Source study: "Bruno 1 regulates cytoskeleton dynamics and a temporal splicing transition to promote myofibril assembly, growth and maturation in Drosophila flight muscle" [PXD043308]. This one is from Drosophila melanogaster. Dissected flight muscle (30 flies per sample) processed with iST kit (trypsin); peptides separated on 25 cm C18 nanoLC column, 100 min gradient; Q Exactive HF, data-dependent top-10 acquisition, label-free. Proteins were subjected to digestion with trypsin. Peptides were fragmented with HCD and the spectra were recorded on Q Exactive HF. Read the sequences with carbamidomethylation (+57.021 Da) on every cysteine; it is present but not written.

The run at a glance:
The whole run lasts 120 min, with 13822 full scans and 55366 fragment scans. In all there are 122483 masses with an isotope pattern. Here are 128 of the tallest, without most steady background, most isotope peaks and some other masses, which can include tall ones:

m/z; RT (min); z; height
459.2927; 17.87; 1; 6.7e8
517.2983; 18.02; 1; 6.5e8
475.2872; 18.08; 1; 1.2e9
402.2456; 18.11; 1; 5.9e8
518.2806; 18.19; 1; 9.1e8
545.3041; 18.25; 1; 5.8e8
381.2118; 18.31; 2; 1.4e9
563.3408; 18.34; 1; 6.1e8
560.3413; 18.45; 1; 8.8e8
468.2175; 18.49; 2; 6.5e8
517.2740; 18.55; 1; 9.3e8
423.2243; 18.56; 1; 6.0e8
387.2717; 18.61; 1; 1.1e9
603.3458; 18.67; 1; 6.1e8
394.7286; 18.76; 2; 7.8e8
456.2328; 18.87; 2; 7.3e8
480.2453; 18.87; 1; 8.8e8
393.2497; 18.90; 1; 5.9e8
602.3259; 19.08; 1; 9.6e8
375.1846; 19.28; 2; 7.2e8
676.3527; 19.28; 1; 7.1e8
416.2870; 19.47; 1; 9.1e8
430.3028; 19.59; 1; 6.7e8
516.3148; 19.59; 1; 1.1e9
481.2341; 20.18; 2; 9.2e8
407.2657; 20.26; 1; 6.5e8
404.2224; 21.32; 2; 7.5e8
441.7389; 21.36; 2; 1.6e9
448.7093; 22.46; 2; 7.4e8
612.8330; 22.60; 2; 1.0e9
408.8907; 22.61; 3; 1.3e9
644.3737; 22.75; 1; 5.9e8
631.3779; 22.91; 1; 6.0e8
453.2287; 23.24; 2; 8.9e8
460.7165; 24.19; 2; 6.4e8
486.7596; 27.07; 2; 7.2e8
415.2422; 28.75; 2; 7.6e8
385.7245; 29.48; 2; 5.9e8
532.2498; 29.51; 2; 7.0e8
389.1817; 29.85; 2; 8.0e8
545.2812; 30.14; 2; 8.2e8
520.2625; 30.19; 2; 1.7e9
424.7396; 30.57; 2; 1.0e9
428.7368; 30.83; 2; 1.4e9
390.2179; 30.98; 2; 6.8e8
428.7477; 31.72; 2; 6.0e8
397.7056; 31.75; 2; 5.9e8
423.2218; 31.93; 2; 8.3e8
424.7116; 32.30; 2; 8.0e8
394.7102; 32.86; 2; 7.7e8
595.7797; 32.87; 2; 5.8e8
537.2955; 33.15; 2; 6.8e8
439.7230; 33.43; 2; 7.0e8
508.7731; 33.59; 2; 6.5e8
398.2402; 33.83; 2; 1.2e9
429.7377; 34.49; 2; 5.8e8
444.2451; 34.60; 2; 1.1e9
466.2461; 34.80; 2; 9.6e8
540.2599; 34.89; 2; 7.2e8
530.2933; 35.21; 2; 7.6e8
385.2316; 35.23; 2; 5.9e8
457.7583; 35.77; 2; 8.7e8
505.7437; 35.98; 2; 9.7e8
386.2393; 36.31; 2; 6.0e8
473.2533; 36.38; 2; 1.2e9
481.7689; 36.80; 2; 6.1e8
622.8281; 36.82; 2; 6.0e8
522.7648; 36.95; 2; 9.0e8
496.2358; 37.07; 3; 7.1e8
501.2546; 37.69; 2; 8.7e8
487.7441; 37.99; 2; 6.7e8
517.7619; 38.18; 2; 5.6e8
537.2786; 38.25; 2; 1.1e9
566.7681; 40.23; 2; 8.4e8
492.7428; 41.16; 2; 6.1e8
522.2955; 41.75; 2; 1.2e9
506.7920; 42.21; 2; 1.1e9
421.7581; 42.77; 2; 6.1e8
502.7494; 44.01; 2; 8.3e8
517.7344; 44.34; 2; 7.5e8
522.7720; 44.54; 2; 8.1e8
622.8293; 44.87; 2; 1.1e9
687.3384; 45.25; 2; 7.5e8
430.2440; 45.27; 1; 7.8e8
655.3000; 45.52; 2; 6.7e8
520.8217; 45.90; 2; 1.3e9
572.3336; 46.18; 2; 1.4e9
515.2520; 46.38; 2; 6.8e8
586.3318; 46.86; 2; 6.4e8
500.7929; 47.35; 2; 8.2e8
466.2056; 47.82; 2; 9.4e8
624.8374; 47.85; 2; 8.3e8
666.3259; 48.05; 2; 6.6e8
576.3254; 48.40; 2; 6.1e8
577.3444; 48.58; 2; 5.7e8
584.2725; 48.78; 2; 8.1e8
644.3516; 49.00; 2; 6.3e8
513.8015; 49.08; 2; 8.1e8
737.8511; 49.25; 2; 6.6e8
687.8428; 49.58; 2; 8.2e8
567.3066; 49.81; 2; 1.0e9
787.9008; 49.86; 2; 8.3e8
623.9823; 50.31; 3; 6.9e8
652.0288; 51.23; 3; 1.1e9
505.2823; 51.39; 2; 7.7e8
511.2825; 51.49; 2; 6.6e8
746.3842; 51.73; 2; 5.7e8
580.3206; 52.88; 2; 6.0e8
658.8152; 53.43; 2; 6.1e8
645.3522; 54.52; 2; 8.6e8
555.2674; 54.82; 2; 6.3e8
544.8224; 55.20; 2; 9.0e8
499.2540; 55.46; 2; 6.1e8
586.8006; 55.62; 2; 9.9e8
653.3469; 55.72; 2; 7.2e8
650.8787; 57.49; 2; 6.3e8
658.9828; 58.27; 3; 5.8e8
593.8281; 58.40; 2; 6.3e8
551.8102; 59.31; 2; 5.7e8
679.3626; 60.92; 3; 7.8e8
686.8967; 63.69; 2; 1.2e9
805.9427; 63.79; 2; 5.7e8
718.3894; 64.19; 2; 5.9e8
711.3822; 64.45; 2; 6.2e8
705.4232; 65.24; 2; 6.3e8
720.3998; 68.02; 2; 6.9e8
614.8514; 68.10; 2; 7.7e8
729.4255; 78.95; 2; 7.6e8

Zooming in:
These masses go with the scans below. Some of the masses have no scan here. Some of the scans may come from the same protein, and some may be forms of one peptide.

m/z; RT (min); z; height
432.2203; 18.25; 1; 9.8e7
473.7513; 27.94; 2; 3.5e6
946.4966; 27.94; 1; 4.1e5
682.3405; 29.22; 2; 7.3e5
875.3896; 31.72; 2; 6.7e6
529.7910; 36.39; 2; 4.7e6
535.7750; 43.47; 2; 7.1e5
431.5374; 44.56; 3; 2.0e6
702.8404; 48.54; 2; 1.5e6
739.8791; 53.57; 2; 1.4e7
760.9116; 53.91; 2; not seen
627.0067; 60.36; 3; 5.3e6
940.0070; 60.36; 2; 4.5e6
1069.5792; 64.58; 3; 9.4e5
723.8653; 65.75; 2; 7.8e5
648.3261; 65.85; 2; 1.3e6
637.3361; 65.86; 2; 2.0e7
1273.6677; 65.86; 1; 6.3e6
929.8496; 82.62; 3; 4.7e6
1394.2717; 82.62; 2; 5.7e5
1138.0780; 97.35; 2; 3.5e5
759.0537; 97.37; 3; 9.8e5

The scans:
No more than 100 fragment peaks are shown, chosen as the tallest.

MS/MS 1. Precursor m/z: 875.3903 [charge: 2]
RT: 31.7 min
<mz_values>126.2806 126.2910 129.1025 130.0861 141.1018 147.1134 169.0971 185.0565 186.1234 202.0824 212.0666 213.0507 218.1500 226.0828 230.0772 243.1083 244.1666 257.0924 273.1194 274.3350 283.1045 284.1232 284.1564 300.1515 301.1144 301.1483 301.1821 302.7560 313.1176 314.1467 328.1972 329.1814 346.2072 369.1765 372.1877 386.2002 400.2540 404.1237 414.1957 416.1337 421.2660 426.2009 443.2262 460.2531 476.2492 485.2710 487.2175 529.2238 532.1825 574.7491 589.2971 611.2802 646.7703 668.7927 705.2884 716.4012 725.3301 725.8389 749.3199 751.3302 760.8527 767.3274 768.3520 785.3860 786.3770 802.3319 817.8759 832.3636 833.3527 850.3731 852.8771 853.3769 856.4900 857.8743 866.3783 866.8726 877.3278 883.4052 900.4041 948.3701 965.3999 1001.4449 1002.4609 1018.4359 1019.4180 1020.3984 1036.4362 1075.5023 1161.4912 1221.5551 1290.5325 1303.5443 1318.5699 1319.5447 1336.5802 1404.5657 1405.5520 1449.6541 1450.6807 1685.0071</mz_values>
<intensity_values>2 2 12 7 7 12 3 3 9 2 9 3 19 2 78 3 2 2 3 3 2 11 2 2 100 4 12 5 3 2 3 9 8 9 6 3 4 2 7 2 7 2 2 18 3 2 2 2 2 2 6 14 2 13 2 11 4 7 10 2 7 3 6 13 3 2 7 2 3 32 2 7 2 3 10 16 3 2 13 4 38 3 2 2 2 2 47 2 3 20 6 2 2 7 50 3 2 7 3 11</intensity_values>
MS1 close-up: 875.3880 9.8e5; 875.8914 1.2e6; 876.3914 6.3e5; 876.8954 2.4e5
Ranking: unassigned

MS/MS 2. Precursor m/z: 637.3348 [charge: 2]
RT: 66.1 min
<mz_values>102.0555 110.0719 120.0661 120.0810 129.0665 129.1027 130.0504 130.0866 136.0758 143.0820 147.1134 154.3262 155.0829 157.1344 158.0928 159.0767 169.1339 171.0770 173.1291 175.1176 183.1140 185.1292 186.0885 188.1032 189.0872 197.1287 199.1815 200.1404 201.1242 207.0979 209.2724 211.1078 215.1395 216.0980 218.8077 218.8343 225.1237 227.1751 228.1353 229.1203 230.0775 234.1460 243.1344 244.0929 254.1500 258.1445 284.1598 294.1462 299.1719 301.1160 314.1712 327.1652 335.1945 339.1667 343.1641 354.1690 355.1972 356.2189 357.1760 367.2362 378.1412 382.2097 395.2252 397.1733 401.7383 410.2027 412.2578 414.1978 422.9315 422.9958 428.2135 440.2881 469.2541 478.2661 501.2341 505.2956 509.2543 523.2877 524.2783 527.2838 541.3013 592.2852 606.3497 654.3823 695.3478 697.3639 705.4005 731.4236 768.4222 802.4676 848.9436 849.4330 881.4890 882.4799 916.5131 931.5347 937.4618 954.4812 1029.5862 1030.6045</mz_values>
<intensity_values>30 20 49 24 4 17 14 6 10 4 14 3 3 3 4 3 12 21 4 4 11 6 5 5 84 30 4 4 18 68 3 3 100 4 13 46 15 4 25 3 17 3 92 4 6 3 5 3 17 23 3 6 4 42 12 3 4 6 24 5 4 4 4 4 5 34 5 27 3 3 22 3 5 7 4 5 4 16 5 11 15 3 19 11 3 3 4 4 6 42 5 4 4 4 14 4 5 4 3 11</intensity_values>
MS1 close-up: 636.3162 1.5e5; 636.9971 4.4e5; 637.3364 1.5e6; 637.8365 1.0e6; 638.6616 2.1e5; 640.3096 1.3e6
Ranking:
* ELNALLNDAIST - 99%
Source protein: 2-oxoglutarate dehydrogenase, mitochondrial (Ogdh1, A8JNU6)
Peak identities: 102.06 = a_1; 120.07 = y_1; 157.13 = internal AL-CO; 158.09 = internal NA-CO; 173.13 = internal IS-CO; 183.11 = internal IS-H2O; 185.13 = internal AL; 186.09 = internal NA; 189.09 = y_2-H2O; 199.18 = internal LL-CO; 200.14 = internal LN-CO; 201.12 = internal IS; 207.10 = y_2; 215.14 = a_2; 225.12 = b_2-H2O; 227.18 = internal LL; 228.14 = internal LN; 230.08 = internal ND; 243.13 = b_2; 299.17 = internal LNA; 301.12 = internal NDA; 339.17 = b_3-H2O; 343.16 = internal LND; 357.18 = b_3; 410.20 = b_4-H2O; 412.26 = internal LNAL; 414.20 = internal LNDA; 428.21 = b_4; 523.29 = b_5-H2O; 524.28 = b_5-NH3; 541.30 = b_5; 654.38 = b_6; 768.42 = b_7; 937.46 = b_9-NH3; 954.48 = b_9

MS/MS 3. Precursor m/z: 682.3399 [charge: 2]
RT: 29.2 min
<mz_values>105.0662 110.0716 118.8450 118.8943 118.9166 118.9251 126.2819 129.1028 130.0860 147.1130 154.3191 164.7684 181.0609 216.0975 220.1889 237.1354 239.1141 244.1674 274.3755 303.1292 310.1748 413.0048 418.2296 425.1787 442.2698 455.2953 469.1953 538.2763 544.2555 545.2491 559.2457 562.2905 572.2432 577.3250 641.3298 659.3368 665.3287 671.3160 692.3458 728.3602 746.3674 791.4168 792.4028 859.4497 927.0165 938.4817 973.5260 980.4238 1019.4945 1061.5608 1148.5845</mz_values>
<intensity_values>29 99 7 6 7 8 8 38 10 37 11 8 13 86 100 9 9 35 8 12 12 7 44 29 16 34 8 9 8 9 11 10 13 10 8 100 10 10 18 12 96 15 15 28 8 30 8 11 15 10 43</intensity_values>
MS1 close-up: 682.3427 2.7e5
Ranking:
* SQSTTISPGSPSSK - 99%
Source protein: GH19483p (Dmel\CG9581, Q9W5W7)
Peak identities: 129.10 = y_1-H2O; 130.09 = y_1-NH3; 147.11 = y_1; 216.10 = b_2; 303.13 = b_3; 418.23 = y_4; 545.25 = y_6-NH3; 562.29 = y_6; 641.33 = y_7-H2O; 659.34 = y_7; 728.36 = y_8-H2O; 746.37 = y_8; 859.45 = y_9; 1061.56 = y_11; 1148.58 = y_12

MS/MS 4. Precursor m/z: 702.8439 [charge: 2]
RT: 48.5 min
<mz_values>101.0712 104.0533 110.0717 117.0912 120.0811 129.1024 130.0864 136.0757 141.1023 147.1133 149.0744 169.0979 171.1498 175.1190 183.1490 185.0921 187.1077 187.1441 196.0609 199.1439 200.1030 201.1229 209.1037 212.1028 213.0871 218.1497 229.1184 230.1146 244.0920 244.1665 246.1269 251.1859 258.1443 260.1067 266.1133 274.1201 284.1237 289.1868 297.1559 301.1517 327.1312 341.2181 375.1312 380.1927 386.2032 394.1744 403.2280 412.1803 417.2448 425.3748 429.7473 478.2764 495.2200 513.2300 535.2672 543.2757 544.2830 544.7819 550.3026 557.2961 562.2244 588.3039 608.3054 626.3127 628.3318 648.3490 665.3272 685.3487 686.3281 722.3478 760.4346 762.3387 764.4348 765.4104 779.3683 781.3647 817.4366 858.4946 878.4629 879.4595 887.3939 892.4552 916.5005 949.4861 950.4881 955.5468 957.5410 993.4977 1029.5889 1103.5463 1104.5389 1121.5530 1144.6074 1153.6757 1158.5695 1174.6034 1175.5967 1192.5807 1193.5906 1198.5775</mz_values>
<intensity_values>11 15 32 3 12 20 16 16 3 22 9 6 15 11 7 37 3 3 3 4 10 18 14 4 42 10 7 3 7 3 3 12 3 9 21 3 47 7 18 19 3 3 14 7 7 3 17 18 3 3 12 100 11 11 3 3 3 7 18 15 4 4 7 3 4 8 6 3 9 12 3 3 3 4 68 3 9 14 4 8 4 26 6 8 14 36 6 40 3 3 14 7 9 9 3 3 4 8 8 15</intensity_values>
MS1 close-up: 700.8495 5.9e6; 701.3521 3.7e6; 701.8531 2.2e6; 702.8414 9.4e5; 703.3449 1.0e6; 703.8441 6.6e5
Ranking:
* DPAQTLGGDFNAAK - 99%
Source protein: 2-oxoglutarate dehydrogenase, mitochondrial (Ogdh1, A8JNU6)
Peak identities: 101.07 = imm(Q); 120.08 = imm(F); 129.10 = y_1-H2O; 130.09 = y_1-NH3; 141.10 = internal PA-CO; 147.11 = y_1; 169.10 = internal PA; 185.09 = a_2; 200.10 = internal AQ; 201.12 = y_2-NH3; 212.10 = internal QT-H2O; 213.09 = b_2; 218.15 = y_2; 230.11 = internal QT; 266.11 = b_3-H2O; 284.12 = b_3; 289.19 = y_3; 297.16 = internal PAQ; 301.15 = internal AQT; 386.20 = y_4-NH3; 394.17 = b_4-H2O; 403.23 = y_4; 412.18 = b_4; 495.22 = b_5-H2O; 513.23 = b_5; 550.30 = y_5; 608.31 = b_6-H2O; 626.31 = b_6; 665.33 = y_6; 722.35 = y_7; 762.34 = y_8-NH3; 779.37 = y_8; 892.46 = y_9; 993.50 = y_10; 1103.55 = y_11-H2O; 1104.54 = y_11-NH3; 1121.55 = y_11; 1192.58 = y_12; 1193.59 = y_12 isotope

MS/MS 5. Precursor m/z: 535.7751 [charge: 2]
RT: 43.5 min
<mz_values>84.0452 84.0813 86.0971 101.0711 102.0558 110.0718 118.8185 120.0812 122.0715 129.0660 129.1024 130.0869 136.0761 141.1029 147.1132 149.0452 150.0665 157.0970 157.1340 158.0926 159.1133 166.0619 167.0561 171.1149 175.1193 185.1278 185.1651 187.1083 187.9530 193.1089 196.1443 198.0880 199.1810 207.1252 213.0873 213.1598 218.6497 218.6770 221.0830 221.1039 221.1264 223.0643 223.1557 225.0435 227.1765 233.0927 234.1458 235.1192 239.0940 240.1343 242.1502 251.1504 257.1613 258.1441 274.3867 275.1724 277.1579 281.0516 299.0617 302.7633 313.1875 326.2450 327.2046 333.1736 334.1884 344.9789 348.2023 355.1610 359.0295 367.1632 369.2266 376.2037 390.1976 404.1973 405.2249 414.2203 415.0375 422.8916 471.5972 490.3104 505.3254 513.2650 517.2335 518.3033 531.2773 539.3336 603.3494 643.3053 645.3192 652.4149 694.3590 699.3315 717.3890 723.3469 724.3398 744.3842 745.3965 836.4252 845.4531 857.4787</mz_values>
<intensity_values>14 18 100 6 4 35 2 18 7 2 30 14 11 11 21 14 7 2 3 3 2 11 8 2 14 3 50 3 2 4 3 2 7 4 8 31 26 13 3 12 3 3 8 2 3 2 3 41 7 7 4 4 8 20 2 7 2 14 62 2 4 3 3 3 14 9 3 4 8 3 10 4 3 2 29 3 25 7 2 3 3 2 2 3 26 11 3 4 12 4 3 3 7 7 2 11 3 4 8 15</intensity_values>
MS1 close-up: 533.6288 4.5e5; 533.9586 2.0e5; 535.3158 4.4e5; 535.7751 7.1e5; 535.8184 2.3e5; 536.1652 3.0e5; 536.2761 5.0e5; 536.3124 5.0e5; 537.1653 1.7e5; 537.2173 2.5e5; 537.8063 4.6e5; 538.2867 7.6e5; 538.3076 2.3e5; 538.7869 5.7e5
Ranking:
* PHIWFDQK - 35%
Source protein: GH19483p (Dmel\CG9581, Q9W5W7), if the peptide is right
Peak identities: 84.05 = imm(Q-NH3); 84.08 = imm(K-NH3); 86.10 = imm(L/I); 101.07 = imm(Q); 110.07 = imm(H); 120.08 = imm(F); 129.10 = y_1-H2O; 130.09 = y_1-NH3; 147.11 = y_1; 207.13 = a_2; 235.12 = b_2; 257.16 = y_2-H2O; 258.14 = y_2-NH3; 275.17 = y_2; 348.20 = b_3; 390.20 = y_3; 723.35 = y_5; 836.43 = y_6

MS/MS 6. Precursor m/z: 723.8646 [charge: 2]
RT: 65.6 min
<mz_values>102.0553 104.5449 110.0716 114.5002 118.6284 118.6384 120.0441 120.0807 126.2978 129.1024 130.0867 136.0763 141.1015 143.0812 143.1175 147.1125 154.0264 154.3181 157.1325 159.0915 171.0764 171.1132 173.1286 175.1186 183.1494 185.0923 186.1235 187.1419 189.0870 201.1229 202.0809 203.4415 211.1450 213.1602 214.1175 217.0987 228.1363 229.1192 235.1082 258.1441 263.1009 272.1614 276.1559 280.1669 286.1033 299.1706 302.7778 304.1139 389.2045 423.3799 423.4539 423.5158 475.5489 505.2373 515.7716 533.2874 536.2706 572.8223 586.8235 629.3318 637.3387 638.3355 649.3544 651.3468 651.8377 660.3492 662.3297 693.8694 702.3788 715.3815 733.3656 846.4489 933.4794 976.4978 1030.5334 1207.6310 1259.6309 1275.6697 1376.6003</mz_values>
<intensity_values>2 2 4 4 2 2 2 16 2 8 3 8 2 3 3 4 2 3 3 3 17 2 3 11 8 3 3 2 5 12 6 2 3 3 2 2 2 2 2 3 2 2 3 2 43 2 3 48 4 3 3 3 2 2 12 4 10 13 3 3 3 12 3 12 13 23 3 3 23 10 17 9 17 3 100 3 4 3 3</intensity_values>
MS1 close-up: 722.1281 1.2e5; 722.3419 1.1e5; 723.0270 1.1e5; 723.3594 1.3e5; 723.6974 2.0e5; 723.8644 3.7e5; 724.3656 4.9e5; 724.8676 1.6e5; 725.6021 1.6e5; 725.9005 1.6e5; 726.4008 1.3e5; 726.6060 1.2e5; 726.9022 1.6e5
Ranking:
* STDLPSLAENMLR - 99%
Source protein: GH19483p (Dmel\CG9581, Q9W5W7)
Peak identities: 102.06 = imm(E); 171.08 = b_2-H2O; 173.13 = internal SL-CO; 175.12 = y_1; 183.15 = internal LP-CO; 185.09 = internal PS; 189.09 = b_2; 201.12 = internal SL; 211.15 = internal LP; 229.12 = internal DL; 272.16 = internal SLA; 286.10 = b_3-H2O; 304.11 = b_3; 515.77 = y_9 2+; 533.29 = y_4; 662.33 = y_5; 733.37 = y_6; 846.45 = y_7; 933.48 = y_8; 1030.53 = y_9

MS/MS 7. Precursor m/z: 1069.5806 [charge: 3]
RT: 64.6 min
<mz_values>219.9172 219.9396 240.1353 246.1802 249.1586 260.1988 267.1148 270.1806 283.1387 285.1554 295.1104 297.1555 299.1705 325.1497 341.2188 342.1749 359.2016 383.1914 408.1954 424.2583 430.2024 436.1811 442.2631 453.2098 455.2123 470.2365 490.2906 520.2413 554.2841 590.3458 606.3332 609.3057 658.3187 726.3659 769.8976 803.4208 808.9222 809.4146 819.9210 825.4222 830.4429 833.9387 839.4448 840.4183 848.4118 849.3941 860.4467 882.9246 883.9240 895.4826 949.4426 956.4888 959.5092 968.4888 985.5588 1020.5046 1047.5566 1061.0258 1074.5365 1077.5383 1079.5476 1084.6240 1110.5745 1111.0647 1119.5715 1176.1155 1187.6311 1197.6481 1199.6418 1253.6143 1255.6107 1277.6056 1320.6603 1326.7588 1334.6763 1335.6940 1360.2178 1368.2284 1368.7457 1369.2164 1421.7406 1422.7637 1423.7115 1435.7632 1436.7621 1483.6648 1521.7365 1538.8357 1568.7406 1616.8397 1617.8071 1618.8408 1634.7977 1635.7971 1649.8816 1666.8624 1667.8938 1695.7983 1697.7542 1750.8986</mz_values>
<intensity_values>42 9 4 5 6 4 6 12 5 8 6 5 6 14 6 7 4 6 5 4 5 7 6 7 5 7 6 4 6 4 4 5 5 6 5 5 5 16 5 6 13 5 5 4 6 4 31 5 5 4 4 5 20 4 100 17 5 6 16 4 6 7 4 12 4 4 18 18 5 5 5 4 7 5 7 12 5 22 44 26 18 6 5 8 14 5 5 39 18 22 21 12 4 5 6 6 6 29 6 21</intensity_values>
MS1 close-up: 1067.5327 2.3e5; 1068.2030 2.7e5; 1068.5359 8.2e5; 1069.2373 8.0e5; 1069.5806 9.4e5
Ranking:
* GNLGQPTSVSHPHLIQPDELVPGVELTEIK isolated at M+2 - 90%
Source protein: GH19483p (Dmel\CG9581, Q9W5W7)
Peak identities: 260.20 = y_2; 283.14 = internal GQP; 285.16 = b_3; 299.17 = internal LGQ; 325.15 = b_4-NH3; 342.17 = b_4; 383.19 = internal PGVE; 453.21 = b_5-NH3; 455.21 = internal PDEL; 470.24 = b_5; 490.29 = y_4; 554.28 = internal PDELV; 590.35 = y_11-H2O 2+; 769.90 = b_15 2+; 825.42 = b_16-NH3 2+; 833.94 = b_16 2+; 985.56 = y_9; 1061.03 = b_20 2+; 1084.62 = y_10; 1110.57 = b_21 2+; 1176.12 = y_21 2+; 1187.63 = b_23 2+; 1326.76 = y_12; 1368.23 = y_25 2+; 1538.84 = b_15; 1649.88 = y_15-NH3; 1666.86 = b_16

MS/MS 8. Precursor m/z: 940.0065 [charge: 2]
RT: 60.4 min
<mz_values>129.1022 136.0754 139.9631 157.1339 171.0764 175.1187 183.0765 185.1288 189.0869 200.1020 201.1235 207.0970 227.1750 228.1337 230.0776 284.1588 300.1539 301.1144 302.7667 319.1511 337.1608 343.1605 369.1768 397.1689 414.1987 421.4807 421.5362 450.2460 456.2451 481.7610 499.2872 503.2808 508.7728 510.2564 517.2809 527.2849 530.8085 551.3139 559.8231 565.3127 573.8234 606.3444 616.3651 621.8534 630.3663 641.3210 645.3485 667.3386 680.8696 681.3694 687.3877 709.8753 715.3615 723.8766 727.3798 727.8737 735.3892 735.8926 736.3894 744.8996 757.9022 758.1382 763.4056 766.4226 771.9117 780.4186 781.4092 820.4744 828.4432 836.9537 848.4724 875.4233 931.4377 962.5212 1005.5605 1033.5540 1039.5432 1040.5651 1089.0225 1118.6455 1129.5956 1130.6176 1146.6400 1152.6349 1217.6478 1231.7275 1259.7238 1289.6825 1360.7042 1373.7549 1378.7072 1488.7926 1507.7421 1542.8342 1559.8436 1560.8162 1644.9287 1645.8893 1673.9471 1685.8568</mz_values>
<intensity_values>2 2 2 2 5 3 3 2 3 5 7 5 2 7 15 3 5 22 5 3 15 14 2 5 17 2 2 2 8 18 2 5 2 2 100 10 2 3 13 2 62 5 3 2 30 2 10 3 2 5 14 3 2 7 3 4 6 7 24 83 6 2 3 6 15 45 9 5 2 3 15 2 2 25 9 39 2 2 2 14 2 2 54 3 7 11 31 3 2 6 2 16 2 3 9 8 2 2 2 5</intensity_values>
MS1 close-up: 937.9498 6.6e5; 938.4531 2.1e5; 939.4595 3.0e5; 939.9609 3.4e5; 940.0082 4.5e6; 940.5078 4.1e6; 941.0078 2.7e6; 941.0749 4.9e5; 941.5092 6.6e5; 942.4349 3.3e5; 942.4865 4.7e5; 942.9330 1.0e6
Against scan 2, this peptide measures about 605.34 Da heavier. Shared peaks include that scan's y_2. Shifted by that mass: that scan's b_2 to 848.47 (b_7 here), b_3 to 962.52 (b_8 here), b_4 to 1033.55 (b_9 here), b_5 to 1146.64 (b_10 here), b_6 to 1259.72 (b_11 here).
Ranking:
* AQHIRELNALLNDAIST - 99%
Source protein: 2-oxoglutarate dehydrogenase, mitochondrial (Ogdh1, A8JNU6)
Peak identities: 157.13 = internal AL-CO; 183.08 = b_2-NH3; 185.13 = internal AL; 189.09 = y_2-H2O; 200.10 = b_2; 201.12 = internal IS; 207.10 = y_2; 227.18 = internal LL; 228.13 = internal LN; 230.08 = internal ND; 300.15 = internal DAI; 301.11 = internal NDA; 319.15 = b_3-H2O; 337.16 = b_3; 343.16 = internal LND; 414.20 = internal LNDA; 450.25 = b_4; 456.25 = internal LLND; 481.76 = b_8 2+; 508.77 = b_9-NH3 2+; 517.28 = b_9 2+; 565.31 = b_10-NH3 2+; 573.82 = b_10 2+; 606.34 = b_5; 621.85 = b_11-NH3 2+; 630.37 = b_11 2+; 687.39 = b_12 2+; 715.36 = y_7-H2O; 735.39 = b_6; 735.89 = b_13-H2O 2+; 736.39 = b_13-NH3 2+; 744.90 = b_13 2+; 763.41 = y_14-NH3 2+; 771.91 = b_14-NH3 2+; 780.42 = b_14 2+; 820.47 = a_7; 828.44 = y_8-H2O; 836.95 = b_15 2+; 848.47 = b_7; 962.52 = b_8; 1005.56 = a_9; 1033.55 = b_9; 1118.65 = a_10; 1129.60 = b_10-NH3; 1146.64 = b_10; 1231.73 = a_11; 1259.72 = b_11; 1373.75 = b_12; 1488.79 = b_13; 1542.83 = y_14; 1559.84 = b_14

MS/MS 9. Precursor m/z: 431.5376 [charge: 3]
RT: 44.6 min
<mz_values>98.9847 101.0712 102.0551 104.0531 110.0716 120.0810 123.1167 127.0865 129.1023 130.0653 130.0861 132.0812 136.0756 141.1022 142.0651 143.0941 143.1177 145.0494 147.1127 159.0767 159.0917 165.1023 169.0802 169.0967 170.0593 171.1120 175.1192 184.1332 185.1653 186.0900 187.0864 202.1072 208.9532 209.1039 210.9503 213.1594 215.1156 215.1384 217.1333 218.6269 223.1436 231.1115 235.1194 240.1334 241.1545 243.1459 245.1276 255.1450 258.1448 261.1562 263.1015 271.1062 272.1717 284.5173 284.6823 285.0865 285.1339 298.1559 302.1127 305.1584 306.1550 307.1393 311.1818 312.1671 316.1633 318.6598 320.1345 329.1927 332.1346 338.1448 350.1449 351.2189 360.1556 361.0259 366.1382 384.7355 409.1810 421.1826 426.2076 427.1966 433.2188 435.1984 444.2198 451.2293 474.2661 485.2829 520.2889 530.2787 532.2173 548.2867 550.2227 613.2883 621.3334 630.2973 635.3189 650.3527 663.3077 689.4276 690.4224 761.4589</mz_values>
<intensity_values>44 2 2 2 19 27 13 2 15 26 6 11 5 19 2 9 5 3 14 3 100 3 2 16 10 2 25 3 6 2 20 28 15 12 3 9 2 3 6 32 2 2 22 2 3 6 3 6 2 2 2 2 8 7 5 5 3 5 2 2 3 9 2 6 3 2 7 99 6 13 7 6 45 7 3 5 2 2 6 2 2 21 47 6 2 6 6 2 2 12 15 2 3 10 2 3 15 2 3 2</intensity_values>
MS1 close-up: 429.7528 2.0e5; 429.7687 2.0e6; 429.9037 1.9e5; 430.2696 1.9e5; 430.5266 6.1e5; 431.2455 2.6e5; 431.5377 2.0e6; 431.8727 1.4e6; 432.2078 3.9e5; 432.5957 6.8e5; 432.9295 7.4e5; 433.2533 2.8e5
Ranking:
* DPHAELWDGPR - 99%
Source protein: GH19483p (Dmel\CG9581, Q9W5W7)
Peak identities: 102.06 = imm(E); 110.07 = imm(H); 159.09 = imm(W); 165.10 = y_3 2+; 175.12 = y_1; 255.15 = y_2-NH3; 272.17 = y_2; 306.16 = internal PHA; 307.14 = y_5-NH3 2+; 311.18 = y_3-H2O; 312.17 = y_3-NH3; 320.13 = internal HAE-H2O; 329.19 = y_3; 332.13 = b_3-H2O; 338.14 = internal HAE; 350.14 = b_3; 421.18 = b_4; 426.21 = y_4-H2O; 427.20 = y_4-NH3; 435.20 = internal PHAE; 444.22 = y_4; 451.23 = internal HAEL; 532.22 = b_5-H2O; 550.22 = b_5; 630.30 = y_5; 663.31 = b_6

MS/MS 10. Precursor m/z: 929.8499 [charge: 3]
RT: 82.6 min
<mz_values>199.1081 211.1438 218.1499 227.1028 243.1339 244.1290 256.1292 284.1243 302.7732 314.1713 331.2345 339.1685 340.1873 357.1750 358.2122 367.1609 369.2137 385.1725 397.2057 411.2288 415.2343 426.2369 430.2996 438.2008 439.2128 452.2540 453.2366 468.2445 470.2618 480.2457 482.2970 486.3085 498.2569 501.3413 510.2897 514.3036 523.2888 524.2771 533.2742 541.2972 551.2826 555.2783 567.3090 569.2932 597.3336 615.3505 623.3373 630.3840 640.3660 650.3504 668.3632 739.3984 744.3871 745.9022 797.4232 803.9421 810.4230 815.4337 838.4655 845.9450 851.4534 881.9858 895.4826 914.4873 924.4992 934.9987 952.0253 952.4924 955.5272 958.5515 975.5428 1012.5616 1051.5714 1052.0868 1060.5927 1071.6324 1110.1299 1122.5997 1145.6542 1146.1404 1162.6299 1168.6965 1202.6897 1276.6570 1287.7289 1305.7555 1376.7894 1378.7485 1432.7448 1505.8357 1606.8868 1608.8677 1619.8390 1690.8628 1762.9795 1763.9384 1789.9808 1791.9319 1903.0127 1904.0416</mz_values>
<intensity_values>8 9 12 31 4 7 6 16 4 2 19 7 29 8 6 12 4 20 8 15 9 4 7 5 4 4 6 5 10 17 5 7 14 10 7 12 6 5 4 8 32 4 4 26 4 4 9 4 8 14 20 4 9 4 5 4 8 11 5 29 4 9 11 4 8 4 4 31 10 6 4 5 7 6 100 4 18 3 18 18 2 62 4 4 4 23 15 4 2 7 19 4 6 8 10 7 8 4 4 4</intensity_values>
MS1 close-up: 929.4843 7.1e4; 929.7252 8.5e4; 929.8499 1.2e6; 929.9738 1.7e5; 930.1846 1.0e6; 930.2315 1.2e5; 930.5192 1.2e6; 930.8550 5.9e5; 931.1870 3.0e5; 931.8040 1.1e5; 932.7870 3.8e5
Ranking:
* TGPELAVPLFGVTEAHPLSQLEAVLAK - 99%
Source protein: GH19483p (Dmel\CG9581, Q9W5W7)
Peak identities: 199.11 = internal PE-CO; 211.14 = internal PL; 218.15 = y_2; 227.10 = internal PE; 243.13 = internal EL; 256.13 = b_3; 284.12 = internal GPE; 314.17 = internal ELA; 331.23 = y_3; 340.19 = internal PEL; 357.18 = a_4; 358.21 = internal PLF; 367.16 = b_4-H2O; 385.17 = b_4; 397.21 = internal GPEL; 415.23 = internal PLFG; 426.24 = internal PLSQ; 430.30 = y_4; 470.26 = a_5; 480.25 = b_5-H2O; 498.26 = b_5; 501.34 = y_5; 510.29 = internal PELAV; 514.30 = internal PLFGV; 541.30 = a_6; 551.28 = b_6-H2O; 569.29 = b_6; 615.35 = internal PLFGVT; 630.38 = y_6; 640.37 = a_7; 650.35 = b_7-H2O; 668.36 = b_7; 803.94 = y_15 2+; 810.42 = b_16 2+; 881.99 = y_17 2+; 955.53 = y_18 2+; 958.55 = y_9; 1052.09 = y_20-NH3 2+; 1060.59 = y_20 2+; 1071.63 = y_10; 1110.13 = y_21 2+; 1145.65 = y_22 2+; 1168.70 = y_11; 1287.73 = y_12-H2O; 1305.76 = y_12; 1376.79 = y_13; 1505.84 = y_14; 1606.89 = y_15; 1619.84 = b_16; 1762.98 = y_17

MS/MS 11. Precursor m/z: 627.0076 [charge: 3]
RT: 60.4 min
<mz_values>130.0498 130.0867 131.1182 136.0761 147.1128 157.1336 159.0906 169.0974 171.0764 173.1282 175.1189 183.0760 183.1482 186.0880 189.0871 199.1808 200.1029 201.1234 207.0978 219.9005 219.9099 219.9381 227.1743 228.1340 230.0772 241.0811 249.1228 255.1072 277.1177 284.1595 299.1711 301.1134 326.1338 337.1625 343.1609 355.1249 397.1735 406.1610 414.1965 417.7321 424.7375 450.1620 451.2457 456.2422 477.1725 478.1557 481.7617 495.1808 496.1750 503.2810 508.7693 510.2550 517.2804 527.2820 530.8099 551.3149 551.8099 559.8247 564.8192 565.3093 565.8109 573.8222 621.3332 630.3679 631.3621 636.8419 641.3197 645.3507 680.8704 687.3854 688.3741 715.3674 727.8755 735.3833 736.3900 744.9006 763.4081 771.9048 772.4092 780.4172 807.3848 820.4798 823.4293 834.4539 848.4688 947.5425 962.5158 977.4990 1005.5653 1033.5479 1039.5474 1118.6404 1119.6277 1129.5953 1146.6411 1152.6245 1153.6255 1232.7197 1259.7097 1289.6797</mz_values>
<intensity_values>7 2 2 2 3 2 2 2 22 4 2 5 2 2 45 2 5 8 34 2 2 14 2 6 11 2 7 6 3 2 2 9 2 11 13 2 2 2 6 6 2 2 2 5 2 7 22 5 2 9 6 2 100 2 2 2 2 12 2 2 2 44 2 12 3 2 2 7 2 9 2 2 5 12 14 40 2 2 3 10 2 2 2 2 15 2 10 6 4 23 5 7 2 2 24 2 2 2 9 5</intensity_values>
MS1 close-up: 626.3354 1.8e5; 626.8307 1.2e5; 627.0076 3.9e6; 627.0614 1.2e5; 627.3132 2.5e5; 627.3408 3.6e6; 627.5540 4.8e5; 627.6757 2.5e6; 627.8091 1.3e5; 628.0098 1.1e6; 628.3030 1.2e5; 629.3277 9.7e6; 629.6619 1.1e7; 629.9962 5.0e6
The same neutral mass as scan 8, in a different charge state and at about the same time. Recurring here: scan 8's b_10, b_10 2+, b_11, b_11 2+, b_12 2+, b_13 2+, b_14 2+ and y_2.
Ranking:
* AQHIRELNALLNDAIST - 99%
Source protein: 2-oxoglutarate dehydrogenase, mitochondrial (Ogdh1, A8JNU6)
Peak identities: 173.13 = internal IS-CO; 183.08 = b_2-NH3; 186.09 = internal NA; 189.09 = y_2-H2O; 199.18 = internal LL-CO; 200.10 = b_2; 201.12 = internal IS; 207.10 = y_2; 227.17 = internal LL; 228.13 = internal LN; 230.08 = internal ND; 299.17 = internal LNA; 301.11 = internal NDA; 337.16 = b_3; 343.16 = internal LND; 414.20 = internal LNDA; 424.74 = b_7 2+; 456.24 = internal LLND; 481.76 = b_8 2+; 508.77 = b_9-NH3 2+; 517.28 = b_9 2+; 564.82 = b_10-H2O 2+; 565.31 = b_10-NH3 2+; 565.81 = b_10-NH3 2+ isotope; 573.82 = b_10 2+; 621.33 = p-NH3 3+; 630.37 = b_11 2+; 687.39 = b_12 2+; 715.37 = y_7-H2O; 735.38 = b_6; 736.39 = b_13-NH3 2+; 744.90 = b_13 2+; 763.41 = y_14-NH3 2+; 771.90 = b_14-NH3 2+; 772.41 = b_14-NH3 2+ isotope; 780.42 = b_14 2+; 820.48 = a_7; 848.47 = b_7; 962.52 = b_8; 1033.55 = b_9; 1118.64 = a_10; 1129.60 = b_10-NH3; 1146.64 = b_10; 1259.71 = b_11

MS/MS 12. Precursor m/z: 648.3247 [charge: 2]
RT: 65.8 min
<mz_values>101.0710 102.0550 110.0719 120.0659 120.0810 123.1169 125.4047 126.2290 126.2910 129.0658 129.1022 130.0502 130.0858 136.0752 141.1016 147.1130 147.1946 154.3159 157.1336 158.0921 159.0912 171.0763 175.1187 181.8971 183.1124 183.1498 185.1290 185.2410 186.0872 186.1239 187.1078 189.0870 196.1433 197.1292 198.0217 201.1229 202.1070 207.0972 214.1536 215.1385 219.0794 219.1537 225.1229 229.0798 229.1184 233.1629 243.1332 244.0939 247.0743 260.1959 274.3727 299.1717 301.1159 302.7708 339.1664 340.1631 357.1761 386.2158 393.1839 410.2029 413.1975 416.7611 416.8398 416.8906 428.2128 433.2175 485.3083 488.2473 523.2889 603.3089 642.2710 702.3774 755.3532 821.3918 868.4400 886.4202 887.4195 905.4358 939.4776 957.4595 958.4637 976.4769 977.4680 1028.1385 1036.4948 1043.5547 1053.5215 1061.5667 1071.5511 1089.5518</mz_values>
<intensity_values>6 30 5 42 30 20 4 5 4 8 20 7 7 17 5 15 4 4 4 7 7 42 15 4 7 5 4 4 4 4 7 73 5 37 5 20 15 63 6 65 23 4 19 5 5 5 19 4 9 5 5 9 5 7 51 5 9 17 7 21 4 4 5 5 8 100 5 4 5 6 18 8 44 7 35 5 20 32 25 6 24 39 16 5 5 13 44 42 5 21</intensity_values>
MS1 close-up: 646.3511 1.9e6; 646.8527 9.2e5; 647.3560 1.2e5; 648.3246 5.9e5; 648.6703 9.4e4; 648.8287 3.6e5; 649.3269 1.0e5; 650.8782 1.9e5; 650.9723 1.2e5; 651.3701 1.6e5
Compared with scan 2, the neutral mass is about 21.98 Da heavier. The peaks in common include scan 2's b_2, b_3, b_4, y_1 and y_2. Shifted by that mass: that scan's b_9 to 976.48.
Ranking:
* ELNALLNDAIST, carrying a sodium ion in place of a proton (+21.982 Da) at an undetermined site - 90%
Source protein: 2-oxoglutarate dehydrogenase, mitochondrial (Ogdh1, A8JNU6)
Peak identities: 102.06 = a_1; 120.07 = y_1; 157.13 = internal AL-CO; 158.09 = internal NA-CO; 183.11 = internal IS-H2O; 185.13 = internal AL; 186.09 = internal NA; 189.09 = y_2-H2O; 201.12 = internal IS; 207.10 = y_2; 215.14 = a_2; 225.12 = b_2-H2O; 243.13 = b_2; 299.17 = internal LNA; 339.17 = b_3-H2O; 357.18 = b_3; 410.20 = b_4-H2O; 428.21 = b_4; 523.29 = b_5-H2O; 642.27 = y_6; 755.35 = y_7; 868.44 = y_8; 887.42 = b_8-H2O; 905.44 = b_8; 939.48 = y_9; 958.46 = b_9-H2O; 976.48 = b_9; 1036.49 = y_10-NH3; 1053.52 = y_10; 1061.57 = a_10; 1071.55 = b_10-H2O; 1089.55 = b_10

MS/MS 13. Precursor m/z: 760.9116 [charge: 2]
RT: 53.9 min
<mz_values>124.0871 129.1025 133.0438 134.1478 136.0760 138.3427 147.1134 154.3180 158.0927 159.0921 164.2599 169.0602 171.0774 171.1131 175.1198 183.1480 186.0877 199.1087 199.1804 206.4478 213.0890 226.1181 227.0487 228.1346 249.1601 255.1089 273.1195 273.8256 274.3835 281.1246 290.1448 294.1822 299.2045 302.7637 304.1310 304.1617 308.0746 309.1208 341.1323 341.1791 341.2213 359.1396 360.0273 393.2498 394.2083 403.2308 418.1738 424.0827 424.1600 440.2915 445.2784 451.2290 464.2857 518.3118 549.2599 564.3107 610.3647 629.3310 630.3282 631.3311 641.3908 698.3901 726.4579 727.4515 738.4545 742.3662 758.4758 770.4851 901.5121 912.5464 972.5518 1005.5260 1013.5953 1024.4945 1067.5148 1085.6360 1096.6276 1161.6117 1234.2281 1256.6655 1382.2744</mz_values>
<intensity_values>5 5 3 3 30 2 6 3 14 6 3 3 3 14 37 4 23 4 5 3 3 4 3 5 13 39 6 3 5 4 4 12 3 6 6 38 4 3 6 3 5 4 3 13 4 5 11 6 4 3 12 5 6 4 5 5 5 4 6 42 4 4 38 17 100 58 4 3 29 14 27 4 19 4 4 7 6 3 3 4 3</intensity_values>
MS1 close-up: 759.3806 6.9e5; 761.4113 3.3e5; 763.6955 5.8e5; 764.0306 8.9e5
Ranking:
* NASYLAYPPVVAAGK - 99%
Source protein: GH19483p (Dmel\CG9581, Q9W5W7)
Peak identities: 129.10 = y_1-H2O; 136.08 = imm(Y); 147.11 = y_1; 158.09 = a_2; 169.06 = b_2-NH3; 186.09 = b_2; 255.11 = b_3-H2O; 273.12 = b_3; 294.18 = internal PPV; 341.22 = internal VVAA; 393.25 = internal PPVV; 418.17 = b_4-H2O; 445.28 = y_5; 464.29 = internal PPVVA; 549.26 = b_5; 641.39 = y_7; 738.45 = y_8; 901.51 = y_9; 972.55 = y_10; 1085.64 = y_11

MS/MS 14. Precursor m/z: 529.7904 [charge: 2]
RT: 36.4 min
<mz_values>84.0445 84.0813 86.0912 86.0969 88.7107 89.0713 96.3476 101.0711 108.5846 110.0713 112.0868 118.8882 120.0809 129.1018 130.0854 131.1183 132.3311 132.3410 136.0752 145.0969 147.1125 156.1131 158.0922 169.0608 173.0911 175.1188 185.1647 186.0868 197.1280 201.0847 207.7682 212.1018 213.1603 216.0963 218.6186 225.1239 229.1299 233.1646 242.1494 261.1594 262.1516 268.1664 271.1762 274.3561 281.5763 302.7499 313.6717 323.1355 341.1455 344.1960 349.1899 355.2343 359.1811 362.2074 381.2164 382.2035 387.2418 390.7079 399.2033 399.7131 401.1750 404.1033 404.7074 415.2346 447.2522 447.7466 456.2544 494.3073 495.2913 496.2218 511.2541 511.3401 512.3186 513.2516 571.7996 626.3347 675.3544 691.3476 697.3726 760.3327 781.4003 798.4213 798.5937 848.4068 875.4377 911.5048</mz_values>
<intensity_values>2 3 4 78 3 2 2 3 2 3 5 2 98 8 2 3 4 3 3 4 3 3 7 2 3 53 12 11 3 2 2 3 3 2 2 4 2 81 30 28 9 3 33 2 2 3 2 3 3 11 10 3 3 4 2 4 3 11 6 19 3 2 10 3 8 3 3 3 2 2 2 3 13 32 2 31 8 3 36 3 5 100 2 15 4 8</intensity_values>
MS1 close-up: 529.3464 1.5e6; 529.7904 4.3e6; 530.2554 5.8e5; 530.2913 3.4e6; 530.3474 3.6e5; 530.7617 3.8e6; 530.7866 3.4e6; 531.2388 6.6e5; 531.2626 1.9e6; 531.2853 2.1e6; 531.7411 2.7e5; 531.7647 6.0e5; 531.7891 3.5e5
Ranking:
* FLTALNHSR - 99%
Source protein: 2-oxoglutarate dehydrogenase, mitochondrial (Ogdh1, A8JNU6)
Peak identities: 86.10 = imm(L/I); 110.07 = imm(H); 112.09 = imm(R-NH3); 120.08 = imm(F); 145.10 = internal TA-CO; 158.09 = y_1-NH3; 173.09 = internal TA; 175.12 = y_1; 233.16 = a_2; 261.16 = b_2; 262.15 = y_2; 313.67 = y_5 2+; 344.20 = b_3-H2O; 349.19 = y_6 2+; 362.21 = b_3; 390.71 = b_7-NH3 2+; 399.71 = y_7 2+; 415.23 = b_4-H2O; 447.25 = y_8-H2O 2+; 447.75 = y_8-NH3 2+; 456.25 = y_8 2+; 496.22 = y_4-NH3; 513.25 = y_4; 626.33 = y_5; 697.37 = y_6; 781.40 = y_7-NH3; 798.42 = y_7; 911.50 = y_8

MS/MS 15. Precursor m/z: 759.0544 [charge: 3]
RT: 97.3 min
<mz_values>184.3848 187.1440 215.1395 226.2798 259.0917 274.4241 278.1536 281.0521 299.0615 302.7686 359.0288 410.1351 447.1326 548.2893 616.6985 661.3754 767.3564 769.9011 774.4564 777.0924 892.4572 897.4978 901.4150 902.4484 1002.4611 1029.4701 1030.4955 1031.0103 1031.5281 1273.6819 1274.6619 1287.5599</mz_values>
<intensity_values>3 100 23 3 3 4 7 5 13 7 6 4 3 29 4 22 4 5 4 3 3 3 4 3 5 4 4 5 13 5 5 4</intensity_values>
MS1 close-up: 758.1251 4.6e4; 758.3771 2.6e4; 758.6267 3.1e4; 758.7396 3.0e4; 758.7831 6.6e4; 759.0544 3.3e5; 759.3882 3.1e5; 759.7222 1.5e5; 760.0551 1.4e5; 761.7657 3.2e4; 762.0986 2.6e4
Ranking:
* TLYDMLHQLQEEIIGNVMK - 90%
Source protein: GH19483p (Dmel\CG9581, Q9W5W7)
Peak identities: 187.14 = a_2; 215.14 = b_2; 259.09 = internal EE; 278.15 = y_2; 410.14 = internal YDM; 548.29 = y_5; 661.38 = y_6; 769.90 = y_13 2+; 774.46 = y_7; 1002.46 = b_8; 1031.01 = y_17 2+; 1273.68 = y_11

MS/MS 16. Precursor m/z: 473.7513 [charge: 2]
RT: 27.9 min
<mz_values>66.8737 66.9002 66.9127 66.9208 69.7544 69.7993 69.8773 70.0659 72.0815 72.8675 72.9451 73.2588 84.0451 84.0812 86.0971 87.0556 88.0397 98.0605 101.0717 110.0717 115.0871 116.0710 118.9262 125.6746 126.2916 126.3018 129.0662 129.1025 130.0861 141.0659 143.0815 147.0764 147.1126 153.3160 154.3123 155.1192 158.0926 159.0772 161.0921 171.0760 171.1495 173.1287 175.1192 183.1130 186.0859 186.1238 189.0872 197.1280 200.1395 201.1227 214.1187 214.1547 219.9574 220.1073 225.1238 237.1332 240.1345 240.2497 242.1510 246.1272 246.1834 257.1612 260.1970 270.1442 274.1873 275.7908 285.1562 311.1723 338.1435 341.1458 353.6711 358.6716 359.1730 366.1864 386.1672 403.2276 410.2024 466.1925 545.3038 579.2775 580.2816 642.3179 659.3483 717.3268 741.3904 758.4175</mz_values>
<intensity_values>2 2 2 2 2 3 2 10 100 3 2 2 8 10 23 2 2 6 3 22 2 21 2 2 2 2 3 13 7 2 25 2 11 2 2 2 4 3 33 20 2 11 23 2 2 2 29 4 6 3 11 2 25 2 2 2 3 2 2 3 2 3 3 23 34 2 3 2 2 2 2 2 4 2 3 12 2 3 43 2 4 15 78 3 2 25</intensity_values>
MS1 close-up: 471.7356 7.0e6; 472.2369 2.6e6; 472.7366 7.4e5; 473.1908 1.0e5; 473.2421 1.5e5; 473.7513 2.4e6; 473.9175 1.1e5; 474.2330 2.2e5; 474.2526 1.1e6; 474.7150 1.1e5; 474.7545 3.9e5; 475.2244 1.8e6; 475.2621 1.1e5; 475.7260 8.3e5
Ranking:
* STVNAAEVR - 99%
Source protein: GH19483p (Dmel\CG9581, Q9W5W7)
Peak identities: 72.08 = imm(V); 84.05 = imm(E-H2O); 87.06 = imm(N); 115.09 = internal AA-CO; 143.08 = internal AA; 158.09 = y_1-NH3; 161.09 = a_2; 171.08 = b_2-H2O; 173.13 = internal TV-CO; 175.12 = y_1; 183.11 = internal TV-H2O; 186.09 = internal NA; 186.12 = internal VN-CO; 189.09 = b_2; 201.12 = internal TV; 214.12 = internal VN; 257.16 = y_2-NH3; 270.14 = b_3-H2O; 274.19 = y_2; 285.16 = internal VNA; 386.17 = internal NAAE; 403.23 = y_3; 545.30 = y_5; 642.32 = y_6-NH3; 659.35 = y_6; 741.39 = y_7-NH3; 758.42 = y_7

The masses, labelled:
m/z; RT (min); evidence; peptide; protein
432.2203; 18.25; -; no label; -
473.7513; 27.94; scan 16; STVNAAEVR; GH19483p (Q9W5W7)
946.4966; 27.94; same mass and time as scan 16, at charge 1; STVNAAEVR; GH19483p (Q9W5W7)
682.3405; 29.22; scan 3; SQSTTISPGSPSSK; GH19483p (Q9W5W7)
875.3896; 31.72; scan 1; no label; -
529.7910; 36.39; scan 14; FLTALNHSR; Ogdh1
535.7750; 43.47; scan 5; PHIWFDQK (only a guess); GH19483p (Q9W5W7), if the peptide is right
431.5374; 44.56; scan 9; DPHAELWDGPR; GH19483p (Q9W5W7)
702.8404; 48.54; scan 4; DPAQTLGGDFNAAK; Ogdh1
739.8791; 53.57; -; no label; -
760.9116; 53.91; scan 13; NASYLAYPPVVAAGK; GH19483p (Q9W5W7)
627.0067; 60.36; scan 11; AQHIRELNALLNDAIST; Ogdh1
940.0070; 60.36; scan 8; AQHIRELNALLNDAIST; Ogdh1
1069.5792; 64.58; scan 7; GNLGQPTSVSHPHLIQPDELVPGVELTEIK isolated at M+2; GH19483p (Q9W5W7)
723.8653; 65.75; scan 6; STDLPSLAENMLR; GH19483p (Q9W5W7)
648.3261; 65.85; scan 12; ELNALLNDAIST + a sodium ion in place of a proton (+21.982 Da) (site open); Ogdh1
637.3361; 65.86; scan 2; ELNALLNDAIST; Ogdh1
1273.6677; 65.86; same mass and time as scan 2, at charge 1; ELNALLNDAIST; Ogdh1
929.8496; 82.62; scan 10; TGPELAVPLFGVTEAHPLSQLEAVLAK; GH19483p (Q9W5W7)
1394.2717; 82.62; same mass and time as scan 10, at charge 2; TGPELAVPLFGVTEAHPLSQLEAVLAK; GH19483p (Q9W5W7)
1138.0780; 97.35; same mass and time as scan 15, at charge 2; TLYDMLHQLQEEIIGNVMK; GH19483p (Q9W5W7)
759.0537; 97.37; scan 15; TLYDMLHQLQEEIIGNVMK; GH19483p (Q9W5W7)

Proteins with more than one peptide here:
- Scans 2, 4, 8, 11, 12 and 14: 4 peptides of 2-oxoglutarate dehydrogenase, mitochondrial (Ogdh1, A8JNU6). These scans cover residues 965-973, 1027-1040 and 1089-1105 of its 1105 residues.
- Scans 3, 6, 7, 9, 10, 13, 15 and 16: 8 peptides of GH19483p (Dmel\CG9581, Q9W5W7). These scans cover residues 32-54, 65-94, 182-219, 234-246, 316-330 and 381-399 of its 545 residues. Scan 5 may belong here too.